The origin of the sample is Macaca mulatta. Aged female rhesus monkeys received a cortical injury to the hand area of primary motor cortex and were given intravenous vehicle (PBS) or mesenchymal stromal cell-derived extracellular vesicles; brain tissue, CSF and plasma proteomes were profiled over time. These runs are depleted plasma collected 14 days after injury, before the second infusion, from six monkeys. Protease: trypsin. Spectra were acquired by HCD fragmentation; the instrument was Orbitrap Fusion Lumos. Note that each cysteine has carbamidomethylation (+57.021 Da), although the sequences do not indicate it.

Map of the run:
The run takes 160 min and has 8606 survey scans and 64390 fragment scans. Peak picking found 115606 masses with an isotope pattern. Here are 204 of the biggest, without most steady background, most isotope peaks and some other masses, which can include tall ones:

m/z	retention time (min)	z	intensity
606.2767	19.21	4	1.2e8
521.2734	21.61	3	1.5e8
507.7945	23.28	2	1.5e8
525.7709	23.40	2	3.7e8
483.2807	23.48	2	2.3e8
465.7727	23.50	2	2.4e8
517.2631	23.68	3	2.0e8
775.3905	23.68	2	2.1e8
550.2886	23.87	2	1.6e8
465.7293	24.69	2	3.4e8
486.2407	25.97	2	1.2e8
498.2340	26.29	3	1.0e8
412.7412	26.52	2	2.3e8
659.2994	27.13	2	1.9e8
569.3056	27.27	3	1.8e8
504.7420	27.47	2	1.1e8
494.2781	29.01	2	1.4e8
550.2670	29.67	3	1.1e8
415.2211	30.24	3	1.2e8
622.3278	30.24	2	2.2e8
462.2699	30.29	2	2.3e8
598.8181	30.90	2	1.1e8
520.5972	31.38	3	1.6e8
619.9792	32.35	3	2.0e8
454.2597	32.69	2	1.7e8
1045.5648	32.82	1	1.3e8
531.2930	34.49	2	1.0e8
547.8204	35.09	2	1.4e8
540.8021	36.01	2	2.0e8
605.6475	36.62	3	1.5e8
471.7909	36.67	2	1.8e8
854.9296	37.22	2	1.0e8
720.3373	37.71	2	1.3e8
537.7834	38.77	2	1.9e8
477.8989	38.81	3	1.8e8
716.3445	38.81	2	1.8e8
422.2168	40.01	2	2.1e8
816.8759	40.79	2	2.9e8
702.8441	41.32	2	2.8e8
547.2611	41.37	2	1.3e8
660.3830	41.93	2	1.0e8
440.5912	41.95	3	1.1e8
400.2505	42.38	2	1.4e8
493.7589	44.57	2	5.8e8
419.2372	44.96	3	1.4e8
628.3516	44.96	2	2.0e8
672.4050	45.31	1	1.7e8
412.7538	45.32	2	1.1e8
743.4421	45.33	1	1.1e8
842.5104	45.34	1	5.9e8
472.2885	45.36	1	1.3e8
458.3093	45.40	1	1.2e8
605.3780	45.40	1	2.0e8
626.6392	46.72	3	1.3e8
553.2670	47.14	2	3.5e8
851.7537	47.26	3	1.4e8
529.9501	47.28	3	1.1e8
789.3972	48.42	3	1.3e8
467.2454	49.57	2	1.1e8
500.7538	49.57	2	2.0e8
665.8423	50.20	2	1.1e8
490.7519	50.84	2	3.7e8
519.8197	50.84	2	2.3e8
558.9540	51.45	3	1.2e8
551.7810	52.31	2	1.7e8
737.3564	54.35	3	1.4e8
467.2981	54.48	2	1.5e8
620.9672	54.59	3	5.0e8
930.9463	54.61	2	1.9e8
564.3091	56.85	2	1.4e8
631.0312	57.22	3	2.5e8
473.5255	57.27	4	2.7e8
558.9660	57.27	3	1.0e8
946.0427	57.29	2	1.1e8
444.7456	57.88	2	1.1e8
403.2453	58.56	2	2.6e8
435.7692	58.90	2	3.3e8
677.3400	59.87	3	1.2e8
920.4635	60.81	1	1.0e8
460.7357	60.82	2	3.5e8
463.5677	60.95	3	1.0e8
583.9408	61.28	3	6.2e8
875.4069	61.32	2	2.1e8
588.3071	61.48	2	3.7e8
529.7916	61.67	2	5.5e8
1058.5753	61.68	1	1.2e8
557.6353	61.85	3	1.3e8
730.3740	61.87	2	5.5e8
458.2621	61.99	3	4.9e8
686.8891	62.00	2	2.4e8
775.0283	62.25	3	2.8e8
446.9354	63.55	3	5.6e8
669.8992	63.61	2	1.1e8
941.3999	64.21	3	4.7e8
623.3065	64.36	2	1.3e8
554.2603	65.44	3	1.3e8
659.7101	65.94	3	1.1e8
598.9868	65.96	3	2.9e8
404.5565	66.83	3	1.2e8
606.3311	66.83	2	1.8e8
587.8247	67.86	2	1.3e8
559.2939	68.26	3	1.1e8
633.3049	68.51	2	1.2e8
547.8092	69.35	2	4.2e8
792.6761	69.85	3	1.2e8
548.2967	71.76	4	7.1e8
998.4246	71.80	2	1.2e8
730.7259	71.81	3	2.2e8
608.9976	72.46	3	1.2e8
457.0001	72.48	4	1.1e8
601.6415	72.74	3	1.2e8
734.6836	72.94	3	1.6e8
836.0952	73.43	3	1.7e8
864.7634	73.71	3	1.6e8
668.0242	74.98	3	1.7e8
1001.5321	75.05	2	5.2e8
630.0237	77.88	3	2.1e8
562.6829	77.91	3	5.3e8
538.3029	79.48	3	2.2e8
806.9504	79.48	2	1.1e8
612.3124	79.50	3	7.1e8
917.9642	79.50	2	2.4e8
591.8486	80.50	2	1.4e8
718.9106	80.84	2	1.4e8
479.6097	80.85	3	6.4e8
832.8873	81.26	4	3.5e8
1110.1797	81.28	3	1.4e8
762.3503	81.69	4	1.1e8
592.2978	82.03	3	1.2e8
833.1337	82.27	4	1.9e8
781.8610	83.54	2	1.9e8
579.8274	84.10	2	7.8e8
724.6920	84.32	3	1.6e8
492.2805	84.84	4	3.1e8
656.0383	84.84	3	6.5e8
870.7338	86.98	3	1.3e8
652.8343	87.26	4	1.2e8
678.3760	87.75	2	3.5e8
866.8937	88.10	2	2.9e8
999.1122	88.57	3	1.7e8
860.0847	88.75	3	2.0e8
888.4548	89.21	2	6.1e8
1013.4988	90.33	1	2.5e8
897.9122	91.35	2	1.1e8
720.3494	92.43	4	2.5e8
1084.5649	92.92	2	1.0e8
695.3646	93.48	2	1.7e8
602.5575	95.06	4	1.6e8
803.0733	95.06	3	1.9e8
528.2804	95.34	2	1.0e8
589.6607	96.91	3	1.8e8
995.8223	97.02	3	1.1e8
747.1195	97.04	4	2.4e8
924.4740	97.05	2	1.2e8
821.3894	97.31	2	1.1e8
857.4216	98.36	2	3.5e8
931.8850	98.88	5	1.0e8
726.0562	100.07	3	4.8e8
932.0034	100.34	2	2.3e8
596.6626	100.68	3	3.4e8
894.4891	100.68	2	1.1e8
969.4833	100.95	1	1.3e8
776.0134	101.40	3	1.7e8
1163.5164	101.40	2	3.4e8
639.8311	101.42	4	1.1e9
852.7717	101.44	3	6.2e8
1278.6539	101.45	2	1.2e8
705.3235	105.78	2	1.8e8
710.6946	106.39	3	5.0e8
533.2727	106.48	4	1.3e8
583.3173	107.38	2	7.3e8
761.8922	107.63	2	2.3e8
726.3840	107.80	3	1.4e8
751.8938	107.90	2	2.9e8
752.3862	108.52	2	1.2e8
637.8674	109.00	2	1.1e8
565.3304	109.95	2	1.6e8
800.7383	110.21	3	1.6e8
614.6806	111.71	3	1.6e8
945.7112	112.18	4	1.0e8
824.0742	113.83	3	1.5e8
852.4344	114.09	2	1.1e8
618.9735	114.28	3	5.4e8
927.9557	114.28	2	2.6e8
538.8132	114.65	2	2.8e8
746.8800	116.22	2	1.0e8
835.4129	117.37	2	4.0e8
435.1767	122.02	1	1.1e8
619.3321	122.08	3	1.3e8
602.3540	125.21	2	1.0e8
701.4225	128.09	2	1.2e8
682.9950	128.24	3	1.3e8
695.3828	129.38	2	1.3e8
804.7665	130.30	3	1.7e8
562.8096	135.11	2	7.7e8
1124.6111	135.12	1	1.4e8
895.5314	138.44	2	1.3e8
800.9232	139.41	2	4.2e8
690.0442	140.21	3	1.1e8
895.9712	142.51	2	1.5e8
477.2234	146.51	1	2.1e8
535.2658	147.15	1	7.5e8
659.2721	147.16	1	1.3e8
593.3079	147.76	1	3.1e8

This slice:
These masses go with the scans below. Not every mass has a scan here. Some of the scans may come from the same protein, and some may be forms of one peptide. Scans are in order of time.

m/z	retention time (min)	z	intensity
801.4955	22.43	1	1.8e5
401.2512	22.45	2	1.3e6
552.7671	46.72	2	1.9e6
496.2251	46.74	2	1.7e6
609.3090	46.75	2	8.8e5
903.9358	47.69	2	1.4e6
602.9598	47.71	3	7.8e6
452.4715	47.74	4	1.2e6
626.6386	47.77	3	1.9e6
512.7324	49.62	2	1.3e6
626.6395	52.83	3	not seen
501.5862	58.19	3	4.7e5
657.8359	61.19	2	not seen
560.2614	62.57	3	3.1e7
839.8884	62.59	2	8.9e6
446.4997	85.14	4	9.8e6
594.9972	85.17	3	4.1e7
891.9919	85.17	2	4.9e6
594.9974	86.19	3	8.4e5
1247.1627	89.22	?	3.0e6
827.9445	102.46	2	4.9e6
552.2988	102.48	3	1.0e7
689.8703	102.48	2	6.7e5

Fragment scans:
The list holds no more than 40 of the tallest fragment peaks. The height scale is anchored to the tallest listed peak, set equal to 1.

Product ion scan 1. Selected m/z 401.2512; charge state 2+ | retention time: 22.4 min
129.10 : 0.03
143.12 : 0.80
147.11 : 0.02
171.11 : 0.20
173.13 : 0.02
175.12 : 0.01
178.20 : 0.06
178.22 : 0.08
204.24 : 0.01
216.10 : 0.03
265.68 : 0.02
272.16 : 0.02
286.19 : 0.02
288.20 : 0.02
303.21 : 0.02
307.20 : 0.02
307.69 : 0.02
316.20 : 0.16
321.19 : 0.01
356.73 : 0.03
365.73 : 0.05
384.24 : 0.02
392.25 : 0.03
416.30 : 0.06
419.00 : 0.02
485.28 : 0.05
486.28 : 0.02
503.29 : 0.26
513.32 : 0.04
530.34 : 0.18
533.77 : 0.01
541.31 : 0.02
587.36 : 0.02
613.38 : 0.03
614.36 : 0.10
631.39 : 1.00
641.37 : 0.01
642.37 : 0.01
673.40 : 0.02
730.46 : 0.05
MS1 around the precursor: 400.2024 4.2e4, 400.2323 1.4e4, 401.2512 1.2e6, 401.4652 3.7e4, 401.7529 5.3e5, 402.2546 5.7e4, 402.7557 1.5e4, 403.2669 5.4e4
ID: AVTNLRK
Match confidence: 99%
Source protein: Serotransferrin (TF, A0A5K1UJL3)
Peak labels: y1 147.11 | y2 303.21 | y3 416.30 | y4 530.34 | y4++ 265.68 | y5 631.39 | y5++ 316.20 | y6 730.46 | y6++ 365.73 | b2 171.11 | b3 272.16 | y1-H2O 129.10 | y2-NH3 286.19 | y4-NH3 513.32 | y5-H2O 613.38 | y5-NH3 614.36 | y5-H2O++ 307.20 | y5-NH3++ 307.69 | y6-H2O++ 356.73 | a2 143.12 | precursor-H2O++ 392.25 | int TN 216.10 | int NLR 384.24 | int TNLR 485.28

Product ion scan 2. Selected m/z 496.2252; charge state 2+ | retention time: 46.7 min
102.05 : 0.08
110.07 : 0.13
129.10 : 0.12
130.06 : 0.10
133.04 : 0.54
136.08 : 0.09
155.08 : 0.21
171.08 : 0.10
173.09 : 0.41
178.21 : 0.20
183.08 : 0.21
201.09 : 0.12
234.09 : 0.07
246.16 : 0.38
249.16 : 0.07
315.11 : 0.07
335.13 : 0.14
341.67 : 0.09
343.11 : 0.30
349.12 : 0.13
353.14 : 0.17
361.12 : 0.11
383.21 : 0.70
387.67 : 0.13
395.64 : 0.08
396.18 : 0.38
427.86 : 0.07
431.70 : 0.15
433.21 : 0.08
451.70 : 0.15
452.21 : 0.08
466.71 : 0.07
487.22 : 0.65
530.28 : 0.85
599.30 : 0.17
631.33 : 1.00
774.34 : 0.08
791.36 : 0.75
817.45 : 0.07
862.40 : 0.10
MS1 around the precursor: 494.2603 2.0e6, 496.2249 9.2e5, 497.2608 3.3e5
ID: EACTFHRA
Match confidence: 99%
Source protein: Serotransferrin (TF, A0A5K1UJL3)
Peak labels: y2 246.16 | y3 383.21 | y4 530.28 | y5 631.33 | y6 791.36 | y6++ 396.18 | y7 862.40 | y7++ 431.70 | b2 201.09 | b3 361.12 | b7++ 451.70 | y6-NH3 774.34 | y6-NH3++ 387.67 | b2-H2O 183.08 | b3-H2O 343.11 | a1 102.05 | a2 173.09 | precursor-H2O++ 487.22 | imm H 110.07 | imm C(cam) 133.04

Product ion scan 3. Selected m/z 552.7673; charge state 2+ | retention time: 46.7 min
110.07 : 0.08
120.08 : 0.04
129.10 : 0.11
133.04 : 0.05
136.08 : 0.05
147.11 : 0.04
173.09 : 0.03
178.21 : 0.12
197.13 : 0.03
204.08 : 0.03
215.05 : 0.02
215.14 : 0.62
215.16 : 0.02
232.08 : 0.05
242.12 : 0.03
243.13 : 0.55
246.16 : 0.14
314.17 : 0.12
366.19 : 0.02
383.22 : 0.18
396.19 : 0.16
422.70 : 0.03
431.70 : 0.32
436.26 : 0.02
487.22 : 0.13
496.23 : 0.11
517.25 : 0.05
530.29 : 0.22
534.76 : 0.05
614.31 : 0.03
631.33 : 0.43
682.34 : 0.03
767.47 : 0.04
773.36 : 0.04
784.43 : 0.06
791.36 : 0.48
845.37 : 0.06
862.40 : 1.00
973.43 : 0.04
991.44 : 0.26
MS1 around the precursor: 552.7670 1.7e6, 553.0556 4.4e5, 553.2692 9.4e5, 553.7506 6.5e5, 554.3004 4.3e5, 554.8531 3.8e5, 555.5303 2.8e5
Against scan 2, the neutral mass is about 113.08 Da heavier. The two peak together, so the shorter may have broken off the longer in the ion source. Shared peaks include that scan's y2, y3, y4, y5, y6, y6++, y7 and y7++. Moved by the same mass: scan 2's b2 to 314.17 (b3 here).
ID: LEACTFHRA
Match confidence: 99%
Source protein: Serotransferrin (TF, A0A5K1UJL3)
Peak labels: y2 246.16 | y3 383.22 | y4 530.29 | y5 631.33 | y6 791.36 | y6++ 396.19 | y7 862.40 | y7++ 431.70 | y8 991.44 | y8++ 496.23 | b2 243.13 | b3 314.17 | y3-NH3 366.19 | y5-NH3 614.31 | y6-H2O 773.36 | y7-NH3 845.37 | y7-H2O++ 422.70 | y8-H2O 973.43 | y8-H2O++ 487.22 | a2 215.14 | int AC-CO 204.08 | int AC 232.08 | imm H 110.07 | imm F 120.08 | imm C(cam) 133.04

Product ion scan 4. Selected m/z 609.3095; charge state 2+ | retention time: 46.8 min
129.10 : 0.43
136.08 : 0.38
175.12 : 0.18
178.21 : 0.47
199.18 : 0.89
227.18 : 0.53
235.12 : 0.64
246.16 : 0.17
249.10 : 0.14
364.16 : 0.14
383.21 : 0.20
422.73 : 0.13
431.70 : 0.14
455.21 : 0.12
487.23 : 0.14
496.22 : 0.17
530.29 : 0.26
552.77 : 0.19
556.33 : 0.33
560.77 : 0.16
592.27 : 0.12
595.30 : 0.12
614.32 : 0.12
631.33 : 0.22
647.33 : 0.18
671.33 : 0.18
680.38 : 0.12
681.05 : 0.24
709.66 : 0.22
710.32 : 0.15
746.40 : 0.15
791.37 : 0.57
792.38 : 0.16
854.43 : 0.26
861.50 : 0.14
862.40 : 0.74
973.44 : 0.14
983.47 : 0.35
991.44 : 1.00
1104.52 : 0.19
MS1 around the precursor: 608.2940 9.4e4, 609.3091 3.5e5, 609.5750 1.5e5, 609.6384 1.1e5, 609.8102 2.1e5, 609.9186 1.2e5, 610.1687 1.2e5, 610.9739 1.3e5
Against scan 3, this peptide measures about 113.08 Da heavier. The two peak together, so the shorter may have broken off the longer in the ion source. Recurring here: scan 3's y3, y4, y5, y6, y7, y7++, y8 and y8++.
ID: LLEACTFHRA
Match confidence: 99%
Source protein: Serotransferrin (TF, A0A5K1UJL3)
Peak labels: y2 246.16 | y3 383.21 | y4 530.29 | y5 631.33 | y6 791.37 | y7 862.40 | y7++ 431.70 | y8 991.44 | y8++ 496.22 | y9 1104.52 | y9++ 552.77 | b2 227.18 | y8-H2O 973.44 | y8-H2O++ 487.23 | a2 199.18

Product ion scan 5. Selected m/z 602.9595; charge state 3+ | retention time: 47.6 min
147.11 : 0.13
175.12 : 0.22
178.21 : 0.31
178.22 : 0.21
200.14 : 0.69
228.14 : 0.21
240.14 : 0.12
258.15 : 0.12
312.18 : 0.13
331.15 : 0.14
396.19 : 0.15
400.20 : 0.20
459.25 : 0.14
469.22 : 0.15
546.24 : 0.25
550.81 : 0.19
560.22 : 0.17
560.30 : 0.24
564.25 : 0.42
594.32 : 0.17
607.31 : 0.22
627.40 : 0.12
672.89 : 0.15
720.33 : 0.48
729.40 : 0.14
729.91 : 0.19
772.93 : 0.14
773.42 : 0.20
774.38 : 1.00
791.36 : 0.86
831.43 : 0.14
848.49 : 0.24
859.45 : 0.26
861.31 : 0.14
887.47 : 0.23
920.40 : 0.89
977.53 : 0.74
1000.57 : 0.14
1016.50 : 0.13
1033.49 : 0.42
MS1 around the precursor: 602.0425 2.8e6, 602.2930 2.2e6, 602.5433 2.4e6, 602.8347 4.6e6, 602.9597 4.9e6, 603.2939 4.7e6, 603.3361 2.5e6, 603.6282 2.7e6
ID: KCSTSPLLEACTFHR
Match confidence: 99%
Source protein: Serotransferrin (TF, A0A5K1UJL3)
Peak labels: y1 175.12 | y2 312.18 | y3 459.25 | y4 560.30 | y5 720.33 | y6 791.36 | y6++ 396.19 | y7 920.40 | y8 1033.49 | b5 564.25 | b6++ 331.15 | b7 774.38 | b8 887.47 | b9 1016.50 | b5-H2O 546.24

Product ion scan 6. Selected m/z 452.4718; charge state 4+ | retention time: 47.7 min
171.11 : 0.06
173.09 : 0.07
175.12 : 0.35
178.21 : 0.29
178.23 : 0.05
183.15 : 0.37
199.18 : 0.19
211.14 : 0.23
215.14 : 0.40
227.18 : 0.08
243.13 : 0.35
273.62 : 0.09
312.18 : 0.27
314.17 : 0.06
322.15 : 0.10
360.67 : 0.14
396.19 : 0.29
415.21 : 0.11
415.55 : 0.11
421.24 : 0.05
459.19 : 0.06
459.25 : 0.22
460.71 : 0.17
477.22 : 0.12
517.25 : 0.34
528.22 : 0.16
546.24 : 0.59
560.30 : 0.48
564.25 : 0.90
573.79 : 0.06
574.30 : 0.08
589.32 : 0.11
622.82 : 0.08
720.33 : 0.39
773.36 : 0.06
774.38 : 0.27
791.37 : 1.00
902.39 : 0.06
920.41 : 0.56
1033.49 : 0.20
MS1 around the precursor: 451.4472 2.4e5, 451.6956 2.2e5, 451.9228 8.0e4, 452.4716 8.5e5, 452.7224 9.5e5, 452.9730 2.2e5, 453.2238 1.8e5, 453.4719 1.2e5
The same neutral mass as scan 5, in a different charge state and at about the same time. The peaks in common include scan 5's y2, y3, y4, y5, y6, y6++, y7 and y8.
ID: KCSTSPLLEACTFHR
Match confidence: 99%
Source protein: Serotransferrin (TF, A0A5K1UJL3)
Peak labels: y1 175.12 | y2 312.18 | y3 459.25 | y4 560.30 | y5 720.33 | y5++ 360.67 | y6 791.37 | y6++ 396.19 | y7 920.41 | y7++ 460.71 | y8 1033.49 | y8++ 517.25 | y9++ 573.79 | y10+++ 415.21 | b4 477.22 | b5 564.25 | b7 774.38 | y6-H2O 773.36 | y7-H2O 902.39 | b5-H2O 546.24 | b5-H2O++ 273.62 | b6-H2O++ 322.15 | int PL-CO 183.15 | int LL-CO 199.18 | int PL 211.14 | int LE-CO 215.14 | int LL 227.18 | int LE 243.13 | int LEA 314.17 | y10+++ isotope 415.55 | y9++ isotope 574.30

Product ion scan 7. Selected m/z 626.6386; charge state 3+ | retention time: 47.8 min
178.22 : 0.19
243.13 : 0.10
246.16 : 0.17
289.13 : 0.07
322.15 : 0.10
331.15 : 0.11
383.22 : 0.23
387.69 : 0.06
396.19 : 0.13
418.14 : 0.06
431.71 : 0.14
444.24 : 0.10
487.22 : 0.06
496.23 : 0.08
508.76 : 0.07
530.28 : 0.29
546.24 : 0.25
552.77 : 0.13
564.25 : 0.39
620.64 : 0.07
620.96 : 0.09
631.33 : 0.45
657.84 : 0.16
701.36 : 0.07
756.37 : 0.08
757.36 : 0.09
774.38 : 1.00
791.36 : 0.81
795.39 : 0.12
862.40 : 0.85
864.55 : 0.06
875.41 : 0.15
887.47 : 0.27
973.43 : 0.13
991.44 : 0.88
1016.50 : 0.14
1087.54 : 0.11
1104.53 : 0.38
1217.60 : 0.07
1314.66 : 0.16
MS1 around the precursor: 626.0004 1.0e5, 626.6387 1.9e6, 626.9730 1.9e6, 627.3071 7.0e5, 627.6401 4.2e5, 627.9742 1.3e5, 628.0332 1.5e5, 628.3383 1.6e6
Against scan 6, this peptide measures about 71.04 Da heavier. Recurring here: that scan's b5 and b7. Moved by the same mass: scan 6's y1 to 246.16 (y2 here), y2 to 383.22 (y3 here), y3 to 530.28 (y4 here), y4 to 631.33 (y5 here), y5 to 791.36 (y6 here).
ID: KCSTSPLLEACTFHRA
Match confidence: 99%
Source protein: Serotransferrin (TF, A0A5K1UJL3)
Peak labels: y2 246.16 | y3 383.22 | y4 530.28 | y5 631.33 | y6 791.36 | y6++ 396.19 | y7 862.40 | y7++ 431.71 | y8 991.44 | y8++ 496.23 | y9 1104.53 | y9++ 552.77 | y10 1217.60 | y11 1314.66 | y11++ 657.84 | y12++ 701.36 | y14++ 795.39 | y15++ 875.41 | b2 289.13 | b5 564.25 | b6++ 331.15 | b7 774.38 | b7++ 387.69 | b8 887.47 | b8++ 444.24 | b9 1016.50 | b9++ 508.76 | b10 1087.54 | y8-H2O 973.43 | y8-H2O++ 487.22 | b5-H2O 546.24 | b6-H2O++ 322.15 | b7-H2O 756.37 | b7-NH3 757.36 | precursor-H2O+++ 620.64 | precursor-NH3+++ 620.96 | int LE 243.13

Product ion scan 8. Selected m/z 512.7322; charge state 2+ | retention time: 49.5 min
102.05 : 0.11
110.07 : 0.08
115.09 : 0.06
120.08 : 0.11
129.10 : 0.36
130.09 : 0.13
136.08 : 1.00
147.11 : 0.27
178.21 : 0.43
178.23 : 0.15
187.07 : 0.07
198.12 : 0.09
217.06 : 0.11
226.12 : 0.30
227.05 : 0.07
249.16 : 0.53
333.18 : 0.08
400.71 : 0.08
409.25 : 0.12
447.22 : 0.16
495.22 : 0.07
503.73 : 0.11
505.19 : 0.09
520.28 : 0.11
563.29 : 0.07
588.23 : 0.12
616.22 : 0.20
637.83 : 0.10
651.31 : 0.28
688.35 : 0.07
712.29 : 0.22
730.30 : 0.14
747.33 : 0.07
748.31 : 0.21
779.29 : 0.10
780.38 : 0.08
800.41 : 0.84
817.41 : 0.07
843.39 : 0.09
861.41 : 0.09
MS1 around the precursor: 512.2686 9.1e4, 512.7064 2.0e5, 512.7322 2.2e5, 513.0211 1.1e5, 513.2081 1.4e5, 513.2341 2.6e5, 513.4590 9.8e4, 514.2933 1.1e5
ID: YLGEEYVK with an aluminium ion in place of three protons (+23.958 Da); the site is not settled
Match confidence: 90%
Source protein: Serotransferrin (TF, A0A5K1UJL3)
Peak labels: y1 147.11 | y3 409.25 | y6 748.31 | y7 861.41 | b5 616.22 | b6 779.29 | y1-H2O 129.10 | y1-NH3 130.09 | y4-H2O 520.28 | y6-H2O 730.30 | y7-H2O 843.39 | a2 249.16 | a5 588.23 | precursor-H2O++ 503.73 | imm E 102.05 | imm Y 136.08

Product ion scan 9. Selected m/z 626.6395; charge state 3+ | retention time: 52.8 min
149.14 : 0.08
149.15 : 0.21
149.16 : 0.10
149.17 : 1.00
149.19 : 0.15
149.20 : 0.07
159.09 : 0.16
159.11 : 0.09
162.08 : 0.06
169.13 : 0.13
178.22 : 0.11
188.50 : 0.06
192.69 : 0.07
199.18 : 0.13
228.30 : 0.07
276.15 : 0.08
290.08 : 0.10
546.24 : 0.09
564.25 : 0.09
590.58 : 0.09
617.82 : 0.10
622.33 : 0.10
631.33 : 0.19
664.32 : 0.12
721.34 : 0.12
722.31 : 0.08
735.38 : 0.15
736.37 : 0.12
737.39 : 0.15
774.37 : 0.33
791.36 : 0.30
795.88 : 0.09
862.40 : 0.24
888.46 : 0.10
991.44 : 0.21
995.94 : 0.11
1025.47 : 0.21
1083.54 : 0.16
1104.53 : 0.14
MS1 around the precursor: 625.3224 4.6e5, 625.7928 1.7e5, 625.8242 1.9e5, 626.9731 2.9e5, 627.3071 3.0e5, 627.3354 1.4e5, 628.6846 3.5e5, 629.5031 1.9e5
Same precursor as scan 7, but 5 min later. Shared peaks include that scan's b5, y5, y6, y7, y8 and y9.
ID: KCSTSPLLEACTFHRA
Match confidence: 90%
Source protein: Serotransferrin (TF, A0A5K1UJL3)
Peak labels: y5 631.33 | y6 791.36 | y7 862.40 | y8 991.44 | y9 1104.53 | b5 564.25 | b5-H2O 546.24

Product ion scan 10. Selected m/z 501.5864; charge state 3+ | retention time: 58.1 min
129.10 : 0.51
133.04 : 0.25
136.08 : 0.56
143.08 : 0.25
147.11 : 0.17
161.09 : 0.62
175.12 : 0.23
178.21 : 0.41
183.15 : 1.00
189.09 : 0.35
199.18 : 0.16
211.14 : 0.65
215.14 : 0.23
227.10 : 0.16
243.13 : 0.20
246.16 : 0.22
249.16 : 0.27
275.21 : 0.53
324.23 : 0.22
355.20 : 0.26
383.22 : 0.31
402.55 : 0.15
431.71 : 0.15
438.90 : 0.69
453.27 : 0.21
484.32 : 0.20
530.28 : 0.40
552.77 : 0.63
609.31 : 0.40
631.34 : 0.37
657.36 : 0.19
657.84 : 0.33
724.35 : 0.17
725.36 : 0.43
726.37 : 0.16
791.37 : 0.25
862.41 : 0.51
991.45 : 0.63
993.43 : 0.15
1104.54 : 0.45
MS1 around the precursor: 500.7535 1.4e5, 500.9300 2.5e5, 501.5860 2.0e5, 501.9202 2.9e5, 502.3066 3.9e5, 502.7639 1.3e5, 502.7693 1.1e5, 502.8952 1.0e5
Relative to scan 4, this peptide measures about 285.13 Da heavier. The peaks in common include scan 4's y4, y5, y6, y7, y7++, y8, y9 and y9++.
ID: TSPLLEACTFHRA
Match confidence: 99%
Source protein: Serotransferrin (TF, A0A5K1UJL3)
Peak labels: y2 246.16 | y3 383.22 | y4 530.28 | y5 631.34 | y6 791.37 | y7 862.41 | y7++ 431.71 | y8 991.45 | y9 1104.54 | y9++ 552.77 | y10++ 609.31 | y11++ 657.84 | y11+++ 438.90 | b2 189.09 | a2 161.09 | int PL-CO 183.15 | int PL 211.14 | int LE-CO 215.14 | int LE 243.13 | int PLL 324.23 | int PLLE 453.27 | imm C(cam) 133.04

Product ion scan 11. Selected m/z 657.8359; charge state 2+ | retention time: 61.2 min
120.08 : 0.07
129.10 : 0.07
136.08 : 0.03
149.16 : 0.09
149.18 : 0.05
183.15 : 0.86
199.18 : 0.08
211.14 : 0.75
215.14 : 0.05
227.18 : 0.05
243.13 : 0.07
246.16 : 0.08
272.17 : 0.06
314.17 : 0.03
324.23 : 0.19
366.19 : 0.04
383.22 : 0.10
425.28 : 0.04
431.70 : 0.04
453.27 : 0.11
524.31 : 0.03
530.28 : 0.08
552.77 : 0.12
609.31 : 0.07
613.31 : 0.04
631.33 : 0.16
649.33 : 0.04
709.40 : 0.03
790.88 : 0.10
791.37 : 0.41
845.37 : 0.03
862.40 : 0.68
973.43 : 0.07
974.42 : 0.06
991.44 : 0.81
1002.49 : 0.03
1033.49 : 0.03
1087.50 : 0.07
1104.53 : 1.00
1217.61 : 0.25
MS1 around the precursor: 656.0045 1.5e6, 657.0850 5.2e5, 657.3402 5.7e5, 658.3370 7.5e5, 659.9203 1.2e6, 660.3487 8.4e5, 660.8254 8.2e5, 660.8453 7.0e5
Against scan 4, this peptide measures about 97.05 Da heavier. The peaks in common include that scan's y4, y5, y6, y7, y7++, y8, y9 and y9++. Moved by the same mass: that scan's b2 to 324.23 (b3 here).
ID: PLLEACTFHRA
Match confidence: 99%
Source protein: Serotransferrin (TF, A0A5K1UJL3)
Peak labels: y2 246.16 | y3 383.22 | y4 530.28 | y5 631.33 | y6 791.37 | y7 862.40 | y7++ 431.70 | y8 991.44 | y9 1104.53 | y9++ 552.77 | y10 1217.61 | y10++ 609.31 | b2 211.14 | b3 324.23 | b4 453.27 | b5 524.31 | b10++ 613.31 | y3-NH3 366.19 | y7-NH3 845.37 | y8-H2O 973.43 | y8-NH3 974.42 | y9-NH3 1087.50 | a2 183.15 | a4 425.28 | int LL-CO 199.18 | int LE-CO 215.14 | int LL 227.18 | int LE 243.13 | int LEA 314.17 | imm F 120.08

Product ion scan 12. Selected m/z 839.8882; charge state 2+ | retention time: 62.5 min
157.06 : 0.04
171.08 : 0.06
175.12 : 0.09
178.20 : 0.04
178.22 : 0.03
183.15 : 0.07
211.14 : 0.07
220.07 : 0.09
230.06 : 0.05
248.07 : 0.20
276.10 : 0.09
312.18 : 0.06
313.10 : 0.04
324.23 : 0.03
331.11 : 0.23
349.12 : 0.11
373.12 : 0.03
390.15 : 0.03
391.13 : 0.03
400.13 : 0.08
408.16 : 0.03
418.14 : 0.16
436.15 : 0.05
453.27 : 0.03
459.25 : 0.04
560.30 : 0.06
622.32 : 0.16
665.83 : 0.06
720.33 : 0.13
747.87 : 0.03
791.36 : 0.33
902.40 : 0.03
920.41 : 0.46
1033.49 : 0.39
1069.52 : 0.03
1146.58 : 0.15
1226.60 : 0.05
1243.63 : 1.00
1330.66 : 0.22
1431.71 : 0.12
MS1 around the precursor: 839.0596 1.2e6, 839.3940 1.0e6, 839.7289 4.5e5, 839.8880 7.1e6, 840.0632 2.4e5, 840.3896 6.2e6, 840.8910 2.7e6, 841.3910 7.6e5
Relative to scan 5, this peptide measures about 128.09 Da lighter. Recurring here: scan 5's y1, y2, y3, y4, y5, y6, y7 and y8. Shifted by that mass: that scan's b5 to 436.15 (b4 here).
ID: CSTSPLLEACTFHR
Match confidence: 99%
Source protein: Serotransferrin (TF, A0A5K1UJL3)
Peak labels: y1 175.12 | y2 312.18 | y3 459.25 | y4 560.30 | y5 720.33 | y6 791.36 | y7 920.41 | y8 1033.49 | y9 1146.58 | y10 1243.63 | y10++ 622.32 | y11 1330.66 | y11++ 665.83 | y12 1431.71 | b2 248.07 | b3 349.12 | b4 436.15 | y7-H2O 902.40 | y10-NH3 1226.60 | b2-H2O 230.06 | b3-H2O 331.11 | b4-H2O 418.14 | a2 220.07 | a4 408.16 | int PL-CO 183.15 | int PL 211.14 | int PLL 324.23 | int PLLE 453.27

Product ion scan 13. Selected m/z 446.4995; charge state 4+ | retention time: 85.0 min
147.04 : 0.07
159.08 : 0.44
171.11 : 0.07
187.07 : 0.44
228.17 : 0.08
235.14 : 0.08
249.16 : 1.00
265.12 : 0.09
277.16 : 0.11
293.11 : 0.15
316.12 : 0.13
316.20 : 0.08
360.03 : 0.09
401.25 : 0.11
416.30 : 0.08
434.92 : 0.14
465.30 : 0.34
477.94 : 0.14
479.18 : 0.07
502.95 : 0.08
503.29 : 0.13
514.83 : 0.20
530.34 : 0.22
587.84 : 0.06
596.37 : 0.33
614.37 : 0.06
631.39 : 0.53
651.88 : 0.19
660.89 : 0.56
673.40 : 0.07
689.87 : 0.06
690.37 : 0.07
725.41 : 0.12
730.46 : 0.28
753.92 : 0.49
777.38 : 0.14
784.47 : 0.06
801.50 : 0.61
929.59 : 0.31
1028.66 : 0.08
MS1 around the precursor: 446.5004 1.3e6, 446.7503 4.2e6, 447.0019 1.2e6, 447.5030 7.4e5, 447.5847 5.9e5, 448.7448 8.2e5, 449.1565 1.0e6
Relative to scan 1, this peptide measures about 981.48 Da heavier. Recurring here: scan 1's y3, y4, y5, y5++ and y6.
ID: YLGEEYVKAVTNLRK
Match confidence: 99%
Source protein: Serotransferrin (TF, A0A5K1UJL3)
Peak labels: y3 416.30 | y4 530.34 | y5 631.39 | y5++ 316.20 | y6 730.46 | y7 801.50 | y7++ 401.25 | y8 929.59 | y8++ 465.30 | y9 1028.66 | y9++ 514.83 | y10++ 596.37 | y11++ 660.89 | y12++ 725.41 | y13++ 753.92 | y13+++ 502.95 | b2 277.16 | y5-NH3 614.37 | y7-NH3 784.47 | y11-H2O++ 651.88 | a2 249.16 | int GE-CO 159.08 | int LG 171.11 | int GE 187.07 | int VK 228.17 | int EY-CO 265.12 | int EY 293.11 | int GEE 316.12 | int GEEY 479.18 | y13+++ isotope 503.29

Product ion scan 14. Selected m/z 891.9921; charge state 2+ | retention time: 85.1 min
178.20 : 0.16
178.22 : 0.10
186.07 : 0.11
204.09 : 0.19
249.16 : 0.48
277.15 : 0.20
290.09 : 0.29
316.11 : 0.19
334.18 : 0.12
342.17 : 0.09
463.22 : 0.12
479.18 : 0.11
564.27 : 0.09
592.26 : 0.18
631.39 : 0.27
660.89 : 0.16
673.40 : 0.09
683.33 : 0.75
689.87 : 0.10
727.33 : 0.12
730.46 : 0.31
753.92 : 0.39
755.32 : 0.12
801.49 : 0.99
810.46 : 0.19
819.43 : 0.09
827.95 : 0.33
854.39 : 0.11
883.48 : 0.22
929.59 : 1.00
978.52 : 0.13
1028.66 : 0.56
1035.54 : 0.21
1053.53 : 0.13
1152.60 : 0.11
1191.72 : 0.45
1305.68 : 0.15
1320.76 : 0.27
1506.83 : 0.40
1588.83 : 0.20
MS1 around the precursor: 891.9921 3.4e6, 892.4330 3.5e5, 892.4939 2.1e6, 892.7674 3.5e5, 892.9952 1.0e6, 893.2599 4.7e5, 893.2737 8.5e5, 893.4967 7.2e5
The same neutral mass as scan 13, in a different charge state and at about the same time. Shared peaks include that scan's b2, y5, y6, y7, y8, y9, y11++ and y13++.
ID: YLGEEYVKAVTNLRK
Match confidence: 99%
Source protein: Serotransferrin (TF, A0A5K1UJL3)
Peak labels: y5 631.39 | y6 730.46 | y7 801.49 | y8 929.59 | y9 1028.66 | y10 1191.72 | y11 1320.76 | y11++ 660.89 | y13 1506.83 | y13++ 753.92 | y14++ 810.46 | b2 277.15 | b3 334.18 | b4 463.22 | b5 592.26 | b6 755.32 | b7 854.39 | b9 1053.53 | b10 1152.60 | a2 249.16 | a5 564.27 | a6 727.33 | precursor-NH3++ 883.48 | int GEE 316.11 | int GEEY 479.18

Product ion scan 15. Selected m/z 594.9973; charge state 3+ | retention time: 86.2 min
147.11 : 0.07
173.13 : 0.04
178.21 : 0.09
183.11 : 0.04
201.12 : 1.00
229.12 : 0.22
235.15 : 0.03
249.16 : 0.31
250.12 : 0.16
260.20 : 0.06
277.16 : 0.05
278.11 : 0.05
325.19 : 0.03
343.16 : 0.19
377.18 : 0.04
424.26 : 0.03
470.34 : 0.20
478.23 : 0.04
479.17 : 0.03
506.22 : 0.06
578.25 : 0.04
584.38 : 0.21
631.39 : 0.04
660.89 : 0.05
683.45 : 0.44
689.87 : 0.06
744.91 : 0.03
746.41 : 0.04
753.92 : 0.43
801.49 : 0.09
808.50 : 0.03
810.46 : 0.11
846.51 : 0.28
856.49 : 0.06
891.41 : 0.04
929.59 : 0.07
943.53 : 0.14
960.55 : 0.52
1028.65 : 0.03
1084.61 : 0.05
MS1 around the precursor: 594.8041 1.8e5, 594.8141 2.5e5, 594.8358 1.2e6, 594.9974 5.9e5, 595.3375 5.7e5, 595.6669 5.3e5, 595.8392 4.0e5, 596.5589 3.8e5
The same neutral mass as scan 14, in a different charge state. Shared peaks include scan 14's b2, y5, y7, y8, y9, y11++, y13++ and y14++.
ID: YLGEEYVKAVTNLRK
Match confidence: 99%
Source protein: Serotransferrin (TF, A0A5K1UJL3)
Peak labels: y1 147.11 | y5 631.39 | y7 801.49 | y8 929.59 | y9 1028.65 | y11++ 660.89 | y13++ 753.92 | y14++ 810.46 | b2 277.16 | y13-H2O++ 744.91 | a2 249.16
Probable second peptide in the scan: DINYVNPIIK, charge 2, m/z 594.84; its peaks: b2 229.12 | y2 260.20 | b3 343.16 | y4 470.34 | b4 506.22 | y5 584.38 | y6 683.45 | y7 846.51 | y8 960.55

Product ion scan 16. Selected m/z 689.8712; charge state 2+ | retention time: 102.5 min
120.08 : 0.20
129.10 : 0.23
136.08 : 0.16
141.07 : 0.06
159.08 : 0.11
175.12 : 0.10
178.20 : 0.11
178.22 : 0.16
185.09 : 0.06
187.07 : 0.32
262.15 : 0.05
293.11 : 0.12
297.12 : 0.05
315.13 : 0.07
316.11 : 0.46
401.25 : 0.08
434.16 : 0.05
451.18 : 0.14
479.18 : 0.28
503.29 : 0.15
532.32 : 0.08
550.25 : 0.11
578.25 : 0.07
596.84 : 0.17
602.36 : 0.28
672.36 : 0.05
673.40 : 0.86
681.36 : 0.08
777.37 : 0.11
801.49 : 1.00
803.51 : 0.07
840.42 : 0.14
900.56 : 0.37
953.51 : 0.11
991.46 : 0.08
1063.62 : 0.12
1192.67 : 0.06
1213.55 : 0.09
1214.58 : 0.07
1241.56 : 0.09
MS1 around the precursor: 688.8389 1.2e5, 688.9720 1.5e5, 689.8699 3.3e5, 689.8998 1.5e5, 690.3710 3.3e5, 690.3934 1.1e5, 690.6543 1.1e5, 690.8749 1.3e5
ID: GEEYVKAVTNLR
Match confidence: 99%
Source protein: Serotransferrin (TF, A0A5K1UJL3)
Peak labels: y1 175.12 | y4 503.29 | y5 602.36 | y6 673.40 | y7 801.49 | y7++ 401.25 | y8 900.56 | y9 1063.62 | y9++ 532.32 | y10 1192.67 | y10++ 596.84 | b2 187.07 | b3 316.11 | b4 479.18 | b5 578.25 | b7 777.37 | a2 159.08 | a4 451.18 | a5 550.25 | int EY 293.11 | imm Y 136.08

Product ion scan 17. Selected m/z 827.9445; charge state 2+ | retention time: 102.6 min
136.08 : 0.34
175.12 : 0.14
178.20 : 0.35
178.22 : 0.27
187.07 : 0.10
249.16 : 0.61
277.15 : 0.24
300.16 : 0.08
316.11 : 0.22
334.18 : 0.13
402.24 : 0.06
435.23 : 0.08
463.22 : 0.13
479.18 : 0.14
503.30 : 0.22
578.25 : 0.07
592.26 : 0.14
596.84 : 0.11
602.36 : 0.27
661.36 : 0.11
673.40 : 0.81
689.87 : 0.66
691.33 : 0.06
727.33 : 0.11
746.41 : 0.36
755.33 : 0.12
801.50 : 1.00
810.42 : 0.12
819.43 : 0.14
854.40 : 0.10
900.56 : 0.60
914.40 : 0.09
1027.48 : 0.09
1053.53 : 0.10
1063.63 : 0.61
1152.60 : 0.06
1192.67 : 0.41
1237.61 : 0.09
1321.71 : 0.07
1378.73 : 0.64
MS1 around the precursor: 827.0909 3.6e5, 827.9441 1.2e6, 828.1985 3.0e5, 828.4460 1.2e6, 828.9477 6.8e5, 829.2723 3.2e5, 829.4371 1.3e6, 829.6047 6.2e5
Compared with scan 13, this peptide measures about 128.09 Da lighter. Shared peaks include that scan's b2. Shifted by that mass: scan 13's y4 to 402.24 (y3 here), y5 to 503.30 (y4 here), y6 to 602.36 (y5 here), y7 to 673.40 (y6 here), y8 to 801.50 (y7 here).
ID: YLGEEYVKAVTNLR
Match confidence: 99%
Source protein: Serotransferrin (TF, A0A5K1UJL3)
Peak labels: y1 175.12 | y3 402.24 | y4 503.30 | y5 602.36 | y6 673.40 | y7 801.50 | y8 900.56 | y9 1063.63 | y10 1192.67 | y10++ 596.84 | y11 1321.71 | y11++ 661.36 | y12 1378.73 | y12++ 689.87 | y13++ 746.41 | b2 277.15 | b3 334.18 | b4 463.22 | b5 592.26 | b6 755.33 | b7 854.40 | b9 1053.53 | b10 1152.60 | a2 249.16 | a4 435.23 | a6 727.33 | precursor-NH3++ 819.43 | int GE 187.07 | int LGE 300.16 | int GEE 316.11 | int GEEY 479.18 | imm Y 136.08

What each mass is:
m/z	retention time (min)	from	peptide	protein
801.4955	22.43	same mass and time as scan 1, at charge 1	AVTNLRK	Serotransferrin (A0A5K1UJL3)
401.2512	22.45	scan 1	AVTNLRK	Serotransferrin (A0A5K1UJL3)
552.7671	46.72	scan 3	LEACTFHRA	Serotransferrin (A0A5K1UJL3)
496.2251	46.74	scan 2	EACTFHRA	Serotransferrin (A0A5K1UJL3)
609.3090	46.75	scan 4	LLEACTFHRA	Serotransferrin (A0A5K1UJL3)
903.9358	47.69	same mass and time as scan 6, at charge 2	KCSTSPLLEACTFHR	Serotransferrin (A0A5K1UJL3)
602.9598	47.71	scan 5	KCSTSPLLEACTFHR	Serotransferrin (A0A5K1UJL3)
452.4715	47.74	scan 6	KCSTSPLLEACTFHR	Serotransferrin (A0A5K1UJL3)
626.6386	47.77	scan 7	KCSTSPLLEACTFHRA	Serotransferrin (A0A5K1UJL3)
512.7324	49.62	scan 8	YLGEEYVK + an aluminium ion in place of three protons (+23.958 Da) (site open)	Serotransferrin (A0A5K1UJL3)
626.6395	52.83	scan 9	KCSTSPLLEACTFHRA	Serotransferrin (A0A5K1UJL3)
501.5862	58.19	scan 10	TSPLLEACTFHRA	Serotransferrin (A0A5K1UJL3)
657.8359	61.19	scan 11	PLLEACTFHRA	Serotransferrin (A0A5K1UJL3)
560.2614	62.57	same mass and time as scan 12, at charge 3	CSTSPLLEACTFHR	Serotransferrin (A0A5K1UJL3)
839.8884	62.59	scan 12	CSTSPLLEACTFHR	Serotransferrin (A0A5K1UJL3)
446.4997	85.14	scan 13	YLGEEYVKAVTNLRK	Serotransferrin (A0A5K1UJL3)
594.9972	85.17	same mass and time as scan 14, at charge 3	YLGEEYVKAVTNLRK	Serotransferrin (A0A5K1UJL3)
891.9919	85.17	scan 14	YLGEEYVKAVTNLRK	Serotransferrin (A0A5K1UJL3)
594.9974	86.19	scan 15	YLGEEYVKAVTNLRK	Serotransferrin (A0A5K1UJL3)
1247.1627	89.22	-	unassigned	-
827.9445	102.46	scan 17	YLGEEYVKAVTNLR	Serotransferrin (A0A5K1UJL3)
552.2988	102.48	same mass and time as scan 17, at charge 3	YLGEEYVKAVTNLR	Serotransferrin (A0A5K1UJL3)
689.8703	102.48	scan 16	GEEYVKAVTNLR	Serotransferrin (A0A5K1UJL3)

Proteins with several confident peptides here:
- Scans 1, 2, 3, 4, 5, 6, 7, 8, 9, 10, 11, 12, 13, 14, 15, 16 and 17: 13 peptides of Serotransferrin (TF, A0A5K1UJL3). These scans cover residues 669-698 of its 698 residues.